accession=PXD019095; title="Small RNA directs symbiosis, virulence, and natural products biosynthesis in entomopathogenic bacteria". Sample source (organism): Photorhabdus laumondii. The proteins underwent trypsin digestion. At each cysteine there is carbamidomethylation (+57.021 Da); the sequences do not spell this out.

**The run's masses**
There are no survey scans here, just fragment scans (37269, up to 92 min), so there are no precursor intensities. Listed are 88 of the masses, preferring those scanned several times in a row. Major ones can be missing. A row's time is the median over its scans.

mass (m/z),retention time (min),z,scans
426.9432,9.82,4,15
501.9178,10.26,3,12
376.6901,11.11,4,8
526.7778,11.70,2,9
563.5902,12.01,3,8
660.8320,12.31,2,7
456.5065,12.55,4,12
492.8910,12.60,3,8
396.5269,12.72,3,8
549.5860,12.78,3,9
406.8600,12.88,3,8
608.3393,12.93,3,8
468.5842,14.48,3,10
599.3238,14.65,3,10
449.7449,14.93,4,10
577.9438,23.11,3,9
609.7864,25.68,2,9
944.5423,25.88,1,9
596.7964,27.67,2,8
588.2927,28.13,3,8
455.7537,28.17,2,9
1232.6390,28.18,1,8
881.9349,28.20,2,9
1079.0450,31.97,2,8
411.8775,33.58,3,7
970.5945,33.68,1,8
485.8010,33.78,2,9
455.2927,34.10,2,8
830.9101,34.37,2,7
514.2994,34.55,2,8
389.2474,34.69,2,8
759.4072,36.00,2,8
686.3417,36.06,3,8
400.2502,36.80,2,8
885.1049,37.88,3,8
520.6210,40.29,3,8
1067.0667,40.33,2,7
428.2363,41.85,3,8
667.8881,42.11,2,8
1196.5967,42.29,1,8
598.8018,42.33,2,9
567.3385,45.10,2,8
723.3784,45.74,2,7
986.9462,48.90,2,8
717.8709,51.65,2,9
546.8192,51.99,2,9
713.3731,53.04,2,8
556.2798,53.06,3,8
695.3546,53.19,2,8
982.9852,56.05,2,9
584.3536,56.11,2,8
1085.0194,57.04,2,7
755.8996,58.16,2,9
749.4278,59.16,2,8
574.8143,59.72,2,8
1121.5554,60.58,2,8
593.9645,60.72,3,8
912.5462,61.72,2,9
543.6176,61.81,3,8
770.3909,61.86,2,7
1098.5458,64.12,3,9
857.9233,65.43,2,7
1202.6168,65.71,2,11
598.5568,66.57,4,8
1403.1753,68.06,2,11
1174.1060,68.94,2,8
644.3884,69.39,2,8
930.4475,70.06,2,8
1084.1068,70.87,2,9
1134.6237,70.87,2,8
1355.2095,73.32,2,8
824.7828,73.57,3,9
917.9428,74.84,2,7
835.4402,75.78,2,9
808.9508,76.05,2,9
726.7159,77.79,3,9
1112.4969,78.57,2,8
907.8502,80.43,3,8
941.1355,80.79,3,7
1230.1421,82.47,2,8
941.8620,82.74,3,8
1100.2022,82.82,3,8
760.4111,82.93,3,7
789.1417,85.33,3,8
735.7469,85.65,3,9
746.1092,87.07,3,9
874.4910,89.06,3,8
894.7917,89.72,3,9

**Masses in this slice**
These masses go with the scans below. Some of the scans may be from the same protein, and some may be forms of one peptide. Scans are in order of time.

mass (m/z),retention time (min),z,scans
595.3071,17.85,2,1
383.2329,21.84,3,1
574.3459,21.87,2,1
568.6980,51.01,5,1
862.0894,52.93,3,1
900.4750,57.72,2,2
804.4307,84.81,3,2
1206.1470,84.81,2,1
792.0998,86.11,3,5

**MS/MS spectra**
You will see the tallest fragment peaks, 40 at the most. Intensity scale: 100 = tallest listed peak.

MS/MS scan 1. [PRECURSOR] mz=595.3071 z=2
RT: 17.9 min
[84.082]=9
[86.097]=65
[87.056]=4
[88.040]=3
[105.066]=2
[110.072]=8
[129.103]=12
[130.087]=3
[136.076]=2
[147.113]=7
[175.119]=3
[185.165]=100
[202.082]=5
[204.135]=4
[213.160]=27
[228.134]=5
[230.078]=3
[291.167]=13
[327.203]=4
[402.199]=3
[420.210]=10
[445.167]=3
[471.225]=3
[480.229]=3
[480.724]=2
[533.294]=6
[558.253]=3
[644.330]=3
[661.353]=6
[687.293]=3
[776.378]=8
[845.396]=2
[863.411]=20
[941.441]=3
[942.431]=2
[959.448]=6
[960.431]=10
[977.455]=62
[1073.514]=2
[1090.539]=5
Peak annotations: {"immonium K-NH3": 84.082, "immonium L/I": 86.097, "immonium N": 87.056, "immonium D": 88.040, "y1-H2O": 129.103, "y1-NH3": 130.087, "y1": 147.113, "a2": 185.165, "int(NS)": 202.082, "y2": 204.135, "b2": 213.160, "int(IN)": 228.134, "y3": 291.167, "b3": 327.203, "y4-H2O": 402.199, "y4": 420.210, "int(NSDQ)": 445.167, "y9-H2O++": 480.229, "y9-H2O++ isotope": 480.724, "y5": 533.294, "y6-NH3": 644.330, "y6": 661.353, "y7": 776.378, "y8-H2O": 845.396, "y8": 863.411, "y9-H2O": 959.448, "y9-NH3": 960.431, "y9": 977.455, "y10-NH3": 1073.514, "y10": 1090.539}
Assignment: VINSDQLESGK
Est. probability: 99%
Protein: Type VI secretion system-associated FHA domain protein TagH (tagH, A0A6L9JNW6)

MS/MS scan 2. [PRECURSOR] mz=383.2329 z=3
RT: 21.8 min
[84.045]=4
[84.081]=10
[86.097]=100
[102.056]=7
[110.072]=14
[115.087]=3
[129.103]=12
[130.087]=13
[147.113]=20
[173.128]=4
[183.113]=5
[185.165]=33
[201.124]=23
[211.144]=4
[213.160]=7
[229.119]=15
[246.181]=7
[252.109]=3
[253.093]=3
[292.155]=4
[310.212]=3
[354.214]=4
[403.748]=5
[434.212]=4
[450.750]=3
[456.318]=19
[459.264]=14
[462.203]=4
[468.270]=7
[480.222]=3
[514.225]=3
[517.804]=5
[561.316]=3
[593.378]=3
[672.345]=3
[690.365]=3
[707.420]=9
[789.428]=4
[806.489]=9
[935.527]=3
Peak annotations: {"immonium E-H2O": 84.045, "immonium K-NH3": 84.081, "immonium L/I": 86.097, "immonium E": 102.056, "immonium H": 110.072, "y1-H2O": 129.103, "y1-NH3": 130.087, "y1": 147.113, "a2": 185.165, "int(VE-CO)": 201.124, "int(PL)": 211.144, "b2": 213.160, "int(VE)": 229.119, "y2": 246.181, "int(NH)": 252.109, "int(PLV)": 310.212, "y6++": 354.214, "y7++": 403.748, "y4": 456.318, "y8-H2O++": 459.264, "y8++": 468.270, "int(EVNH)": 480.222, "y9++": 517.804, "y5": 593.378, "y6": 707.420, "b7": 789.428, "y7": 806.489, "y8": 935.527}
Assignment: IVEVNHPLVK
Est. probability: 99%
Protein: Uracil phosphoribosyltransferase (upp, Q7N3F8)

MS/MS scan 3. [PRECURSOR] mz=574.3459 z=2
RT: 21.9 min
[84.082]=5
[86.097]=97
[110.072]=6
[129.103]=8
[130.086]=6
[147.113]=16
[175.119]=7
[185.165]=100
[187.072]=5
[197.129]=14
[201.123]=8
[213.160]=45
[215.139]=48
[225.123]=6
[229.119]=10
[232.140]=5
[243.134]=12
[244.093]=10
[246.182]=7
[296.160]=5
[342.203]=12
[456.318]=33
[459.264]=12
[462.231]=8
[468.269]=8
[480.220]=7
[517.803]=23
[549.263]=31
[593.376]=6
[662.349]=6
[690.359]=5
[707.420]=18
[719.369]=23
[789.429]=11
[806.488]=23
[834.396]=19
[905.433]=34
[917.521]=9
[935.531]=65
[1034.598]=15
Same neutral mass as scan 2, in a different charge state and at about the same time. Recurring here: that scan's y2, y4, y5, y6, y7, y8, y8++ and y9++.
Peak annotations: {"immonium K-NH3": 84.082, "immonium L/I": 86.097, "immonium H": 110.072, "y1-H2O": 129.103, "y1-NH3": 130.086, "y1": 147.113, "a2": 185.165, "int(VE-CO)": 201.123, "b2": 213.160, "int(VE)": 229.119, "y2": 246.182, "b3": 342.203, "y4": 456.318, "y8-H2O++": 459.264, "y8++": 468.269, "int(EVNH)": 480.220, "y9++": 517.803, "y5": 593.376, "y6": 707.420, "b7": 789.429, "y7": 806.488, "y8-H2O": 917.521, "y8": 935.531, "y9": 1034.598}
Assignment: IVEVNHPLVK
Est. probability: 99%
Protein: Uracil phosphoribosyltransferase (upp, Q7N3F8)
Looks chimeric with: EIADGLSSAER [z=2] - y1 175.119, b2 243.134, y4 462.231, y5 549.263, y6 662.349, y7 719.369, y8 834.396, y9 905.433

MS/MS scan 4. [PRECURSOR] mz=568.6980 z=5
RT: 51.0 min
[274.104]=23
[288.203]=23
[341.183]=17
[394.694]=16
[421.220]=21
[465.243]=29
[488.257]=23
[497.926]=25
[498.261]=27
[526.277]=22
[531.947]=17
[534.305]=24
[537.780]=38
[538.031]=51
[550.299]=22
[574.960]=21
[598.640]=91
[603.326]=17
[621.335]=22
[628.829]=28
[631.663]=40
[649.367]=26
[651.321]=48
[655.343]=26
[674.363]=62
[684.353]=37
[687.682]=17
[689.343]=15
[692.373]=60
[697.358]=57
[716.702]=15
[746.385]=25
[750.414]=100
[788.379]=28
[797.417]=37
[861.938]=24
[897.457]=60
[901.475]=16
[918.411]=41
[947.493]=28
Peak annotations: {"y6++": 394.694, "b4": 421.220, "y11+++": 465.243, "y4": 488.257, "y13+++": 531.947, "b5": 534.305, "b12-H2O++": 550.299, "y14+++": 574.960, "y15+++": 598.640, "b6-H2O": 603.326, "b6": 621.335, "y10++": 628.829, "y16+++": 631.663, "y5": 651.321, "y17+++": 655.343, "b7-H2O": 674.363, "y18+++": 684.353, "b7": 692.373, "y11++": 697.358, "y19+++": 716.702, "y6": 788.379, "y13++": 797.417, "y14++": 861.938, "y15++": 897.457, "b10": 947.493}
Assignment: SPVHLSAPSAVAESLHNLQLHYQANR
Est. probability: 99%
Protein: Type VI secretion system-associated FHA domain protein TagH (tagH, A0A6L9JNW6)

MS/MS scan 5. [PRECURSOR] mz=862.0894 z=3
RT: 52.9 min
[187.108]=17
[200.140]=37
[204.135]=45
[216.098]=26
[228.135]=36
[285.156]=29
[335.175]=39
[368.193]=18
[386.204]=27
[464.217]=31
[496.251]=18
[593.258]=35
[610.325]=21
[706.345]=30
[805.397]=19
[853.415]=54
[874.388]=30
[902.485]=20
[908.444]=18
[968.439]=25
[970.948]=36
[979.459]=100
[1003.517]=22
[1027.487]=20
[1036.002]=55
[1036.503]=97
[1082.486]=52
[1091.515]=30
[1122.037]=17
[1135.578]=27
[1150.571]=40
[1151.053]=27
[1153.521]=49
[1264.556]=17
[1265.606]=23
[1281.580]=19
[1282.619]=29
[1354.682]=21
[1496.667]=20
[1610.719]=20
Peak annotations: {"y2-NH3": 187.108, "int(LN-CO)": 200.140, "y2": 204.135, "int(NT)": 216.098, "int(LN)": 228.135, "b3": 285.156, "y3": 335.175, "b4-H2O": 368.193, "b4": 386.204, "y4": 464.217, "b5-H2O": 496.251, "y5": 593.258, "b6-NH3": 610.325, "y6": 706.345, "y21+++": 805.397, "y7": 853.415, "y15++": 874.388, "y8": 968.439, "y17-NH3++": 970.948, "y17++": 979.459, "y18-NH3++": 1027.487, "y18++": 1036.002, "y18++ isotope": 1036.503, "y9": 1082.486, "y19-NH3++": 1091.515, "y10": 1153.521, "y11-NH3": 1264.556, "y11": 1281.580, "y13": 1496.667, "y14": 1610.719}
Assignment: GLNTQLPLHNSQQANDFLEEMGK
Est. probability: 99%
Protein: Type VI secretion system-associated FHA domain protein TagH (tagH, A0A6L9JNW6)

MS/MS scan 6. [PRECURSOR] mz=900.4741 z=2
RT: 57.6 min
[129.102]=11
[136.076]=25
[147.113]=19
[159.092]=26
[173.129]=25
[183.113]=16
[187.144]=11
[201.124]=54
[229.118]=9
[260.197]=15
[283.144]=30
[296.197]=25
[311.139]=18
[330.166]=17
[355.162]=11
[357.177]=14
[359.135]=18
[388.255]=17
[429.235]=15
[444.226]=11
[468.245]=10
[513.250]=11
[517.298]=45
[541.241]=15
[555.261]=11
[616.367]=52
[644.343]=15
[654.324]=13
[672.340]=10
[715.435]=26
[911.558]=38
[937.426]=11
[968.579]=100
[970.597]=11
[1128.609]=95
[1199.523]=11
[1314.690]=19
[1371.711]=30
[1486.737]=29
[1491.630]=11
Peak annotations: {"y1-H2O": 129.102, "y1": 147.113, "immonium W": 159.092, "a2": 173.129, "b2-H2O": 183.113, "b2": 201.124, "int(ID)": 229.118, "y2": 260.197, "b3-H2O": 296.197, "int(TID)": 330.166, "int(VEQ)": 357.177, "int(DGW)": 359.135, "y3": 388.255, "b4": 429.235, "b5-H2O": 468.245, "y4": 517.298, "y5": 616.367, "a6": 644.343, "b6-H2O": 654.324, "b6": 672.340, "y6": 715.435, "y8": 911.558, "y9": 968.579, "y10": 1128.609, "y11": 1314.690, "y12": 1371.711, "y13": 1486.737}
Assignment: VTIDGWCGPVVVEQIK
Est. probability: 99%
Protein: Uracil phosphoribosyltransferase (upp, Q7N3F8)

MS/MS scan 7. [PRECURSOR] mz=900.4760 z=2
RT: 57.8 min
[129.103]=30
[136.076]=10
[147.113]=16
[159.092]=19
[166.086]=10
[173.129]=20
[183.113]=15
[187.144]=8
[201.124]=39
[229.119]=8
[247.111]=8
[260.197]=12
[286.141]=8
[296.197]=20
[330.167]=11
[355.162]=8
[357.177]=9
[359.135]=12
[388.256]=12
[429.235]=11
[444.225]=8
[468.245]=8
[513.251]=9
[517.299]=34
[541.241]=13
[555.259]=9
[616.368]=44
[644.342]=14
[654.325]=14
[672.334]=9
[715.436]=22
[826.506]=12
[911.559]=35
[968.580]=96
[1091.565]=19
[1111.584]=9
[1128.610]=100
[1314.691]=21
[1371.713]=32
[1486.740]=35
Same precursor as scan 6 and at about the same time. The peaks in common include that scan's y5, y6, y8, y9, y10, y11, y12 and y13.
Peak annotations: {"y1-H2O": 129.103, "y1": 147.113, "immonium W": 159.092, "a2": 173.129, "b2-H2O": 183.113, "b2": 201.124, "int(ID)": 229.119, "y2": 260.197, "int(IDG)": 286.141, "b3-H2O": 296.197, "int(TID)": 330.167, "int(VEQ)": 357.177, "int(DGW)": 359.135, "y3": 388.256, "b4": 429.235, "b5-H2O": 468.245, "y4": 517.299, "y5": 616.368, "a6": 644.342, "b6-H2O": 654.325, "b6": 672.334, "y6": 715.436, "y8": 911.559, "y9": 968.580, "y10-NH3": 1111.584, "y10": 1128.610, "y11": 1314.691, "y12": 1371.713, "y13": 1486.740}
Assignment: VTIDGWCGPVVVEQIK
Est. probability: 99%
Protein: Uracil phosphoribosyltransferase (upp, Q7N3F8)

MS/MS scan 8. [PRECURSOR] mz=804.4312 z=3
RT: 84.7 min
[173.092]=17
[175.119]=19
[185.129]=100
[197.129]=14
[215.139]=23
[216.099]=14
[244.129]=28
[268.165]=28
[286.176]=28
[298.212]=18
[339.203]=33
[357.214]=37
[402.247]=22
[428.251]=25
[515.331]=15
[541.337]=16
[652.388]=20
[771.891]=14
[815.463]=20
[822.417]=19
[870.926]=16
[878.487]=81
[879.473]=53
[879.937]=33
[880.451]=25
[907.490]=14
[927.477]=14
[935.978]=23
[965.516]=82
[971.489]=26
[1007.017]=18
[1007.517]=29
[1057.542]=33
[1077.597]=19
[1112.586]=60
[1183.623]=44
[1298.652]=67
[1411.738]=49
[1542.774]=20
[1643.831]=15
Peak annotations: {"int(TA)": 173.092, "y1": 175.119, "b2": 185.129, "int(IT-H2O)": 197.129, "int(IT)": 215.139, "int(NT)": 216.099, "int(TAA)": 244.129, "int(AIT-H2O)": 268.165, "int(AIT)": 286.176, "b3": 298.212, "int(AITA)": 357.214, "y3": 402.247, "y4": 515.331, "b6": 541.337, "y5": 652.388, "y13++": 771.891, "y14++": 822.417, "y15-NH3++": 870.926, "y7": 878.487, "y16++": 935.978, "y8": 965.516, "y17++": 971.489, "y18++": 1007.017, "y18++ isotope": 1007.517, "y19++": 1057.542, "y9": 1112.586, "y10": 1183.623, "y11": 1298.652, "y12": 1411.738, "y13": 1542.774, "y14": 1643.831}
Assignment: IAITAALNTMLDAFSPEHLLNR
Est. probability: 99%
Protein: Type VI secretion system-associated FHA domain protein TagH (tagH, A0A6L9JNW6)

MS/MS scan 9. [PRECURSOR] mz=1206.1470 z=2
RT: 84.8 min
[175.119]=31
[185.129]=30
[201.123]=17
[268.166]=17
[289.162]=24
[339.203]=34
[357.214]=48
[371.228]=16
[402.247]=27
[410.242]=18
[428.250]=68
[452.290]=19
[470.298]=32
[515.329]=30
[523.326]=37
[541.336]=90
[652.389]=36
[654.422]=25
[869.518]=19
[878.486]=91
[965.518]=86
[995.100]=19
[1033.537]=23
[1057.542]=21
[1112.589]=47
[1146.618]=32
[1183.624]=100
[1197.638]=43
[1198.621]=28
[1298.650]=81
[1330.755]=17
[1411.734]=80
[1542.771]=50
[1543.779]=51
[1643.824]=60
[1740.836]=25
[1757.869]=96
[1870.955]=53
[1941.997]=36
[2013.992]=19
Same neutral mass as scan 8, in a different charge state and at about the same time. Shared peaks include that scan's y8, y9, y10, y11, y12, y13, y14 and y19++.
Peak annotations: {"y1": 175.119, "b2": 185.129, "y2": 289.162, "int(AITA)": 357.214, "y3": 402.247, "b5-H2O": 452.290, "b5": 470.298, "y4": 515.329, "b6-H2O": 523.326, "b6": 541.336, "y5": 652.389, "b7": 654.422, "b9": 869.518, "y7": 878.486, "y8": 965.518, "y19++": 1057.542, "y9": 1112.589, "y10": 1183.624, "p-NH3++": 1197.638, "y11": 1298.650, "y12": 1411.734, "y13": 1542.771, "y13 isotope": 1543.779, "y14": 1643.824, "y15-NH3": 1740.836, "y15": 1757.869, "y16": 1870.955, "y17": 1941.997}
Assignment: IAITAALNTMLDAFSPEHLLNR
Est. probability: 99%
Protein: Type VI secretion system-associated FHA domain protein TagH (tagH, A0A6L9JNW6)

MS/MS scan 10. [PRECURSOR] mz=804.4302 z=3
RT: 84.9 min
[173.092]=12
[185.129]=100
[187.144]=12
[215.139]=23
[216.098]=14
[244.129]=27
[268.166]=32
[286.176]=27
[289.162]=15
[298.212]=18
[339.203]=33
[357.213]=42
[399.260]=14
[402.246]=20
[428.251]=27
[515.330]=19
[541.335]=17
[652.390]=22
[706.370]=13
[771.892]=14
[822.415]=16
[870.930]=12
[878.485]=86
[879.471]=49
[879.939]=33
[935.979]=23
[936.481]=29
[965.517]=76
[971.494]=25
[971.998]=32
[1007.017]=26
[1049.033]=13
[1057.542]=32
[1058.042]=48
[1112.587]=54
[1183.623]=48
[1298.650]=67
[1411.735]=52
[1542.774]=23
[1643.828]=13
The same precursor as scan 8 and at about the same time. Recurring here: scan 8's y13, y13++, y14, y14++, y16++, y17++, y18++ and y19++.
Peak annotations: {"int(TA)": 173.092, "b2": 185.129, "int(IT-CO)": 187.144, "int(IT)": 215.139, "int(NT)": 216.098, "int(TAA)": 244.129, "int(AIT-H2O)": 268.166, "int(AIT)": 286.176, "y2": 289.162, "b3": 298.212, "int(AITA)": 357.213, "b4": 399.260, "y3": 402.246, "y4": 515.330, "b6": 541.335, "y5": 652.390, "y12++": 706.370, "y13++": 771.892, "y14++": 822.415, "y15-NH3++": 870.930, "y7": 878.485, "y16++": 935.979, "y16++ isotope": 936.481, "y8": 965.517, "y17++": 971.494, "y17++ isotope": 971.998, "y18++": 1007.017, "y19-NH3++": 1049.033, "y19++": 1057.542, "y19++ isotope": 1058.042, "y9": 1112.587, "y10": 1183.623, "y11": 1298.650, "y12": 1411.735, "y13": 1542.774, "y14": 1643.828}
Assignment: IAITAALNTMLDAFSPEHLLNR
Est. probability: 99%
Protein: Type VI secretion system-associated FHA domain protein TagH (tagH, A0A6L9JNW6)

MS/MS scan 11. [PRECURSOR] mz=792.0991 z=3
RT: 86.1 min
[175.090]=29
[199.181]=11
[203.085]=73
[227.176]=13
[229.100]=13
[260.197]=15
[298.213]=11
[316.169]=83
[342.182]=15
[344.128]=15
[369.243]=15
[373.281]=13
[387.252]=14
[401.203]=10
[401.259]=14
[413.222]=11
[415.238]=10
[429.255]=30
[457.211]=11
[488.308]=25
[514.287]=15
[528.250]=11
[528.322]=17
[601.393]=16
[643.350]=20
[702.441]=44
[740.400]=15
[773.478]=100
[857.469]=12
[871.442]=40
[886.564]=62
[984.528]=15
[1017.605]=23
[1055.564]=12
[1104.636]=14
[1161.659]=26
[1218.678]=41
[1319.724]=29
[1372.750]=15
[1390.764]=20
Peak annotations: {"a2": 175.090, "int(LL-CO)": 199.181, "b2": 203.085, "int(LL)": 227.176, "int(PM)": 229.100, "y2": 260.197, "int(ALL)": 298.213, "b3": 316.169, "int(PML)": 342.182, "int(DPM)": 344.128, "y3": 373.281, "int(ATID)": 401.203, "a4": 401.259, "int(PMLA)": 413.222, "b4": 429.255, "int(DPML)": 457.211, "y4": 488.308, "b5": 528.322, "y5": 601.393, "b6": 643.350, "y6": 702.441, "b7": 740.400, "y7": 773.478, "y17-H2O++": 857.469, "b8": 871.442, "y8": 886.564, "b9": 984.528, "y9": 1017.605, "b10": 1055.564, "y10": 1104.636, "y11": 1161.659, "y12": 1218.678, "y13": 1319.724, "y14-H2O": 1372.750, "y14": 1390.764}
Assignment: MALLVDPMLATGGSMIATIDLLK
Est. probability: 99%
Protein: Uracil phosphoribosyltransferase (upp, Q7N3F8)

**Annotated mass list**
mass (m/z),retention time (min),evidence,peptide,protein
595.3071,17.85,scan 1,VINSDQLESGK,tagH
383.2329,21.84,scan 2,IVEVNHPLVK,upp
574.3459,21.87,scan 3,IVEVNHPLVK,upp
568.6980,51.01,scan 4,SPVHLSAPSAVAESLHNLQLHYQANR,tagH
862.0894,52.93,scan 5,GLNTQLPLHNSQQANDFLEEMGK,tagH
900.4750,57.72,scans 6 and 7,VTIDGWCGPVVVEQIK,upp
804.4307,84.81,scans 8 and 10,IAITAALNTMLDAFSPEHLLNR,tagH
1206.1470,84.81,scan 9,IAITAALNTMLDAFSPEHLLNR,tagH
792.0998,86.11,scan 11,MALLVDPMLATGGSMIATIDLLK,upp

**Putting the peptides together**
- Scans 1, 4, 5, 8, 9 and 10: 4 peptides of Type VI secretion system-associated FHA domain protein TagH (tagH, A0A6L9JNW6). These scans cover residues 12-22, 247-269 and 320-367 of its 428 residues.
- Scans 2, 3, 6, 7 and 11: 3 peptides of Uracil phosphoribosyltransferase (upp, Q7N3F8). These scans cover residues 3-12, 52-67 and 125-147 of its 208 residues.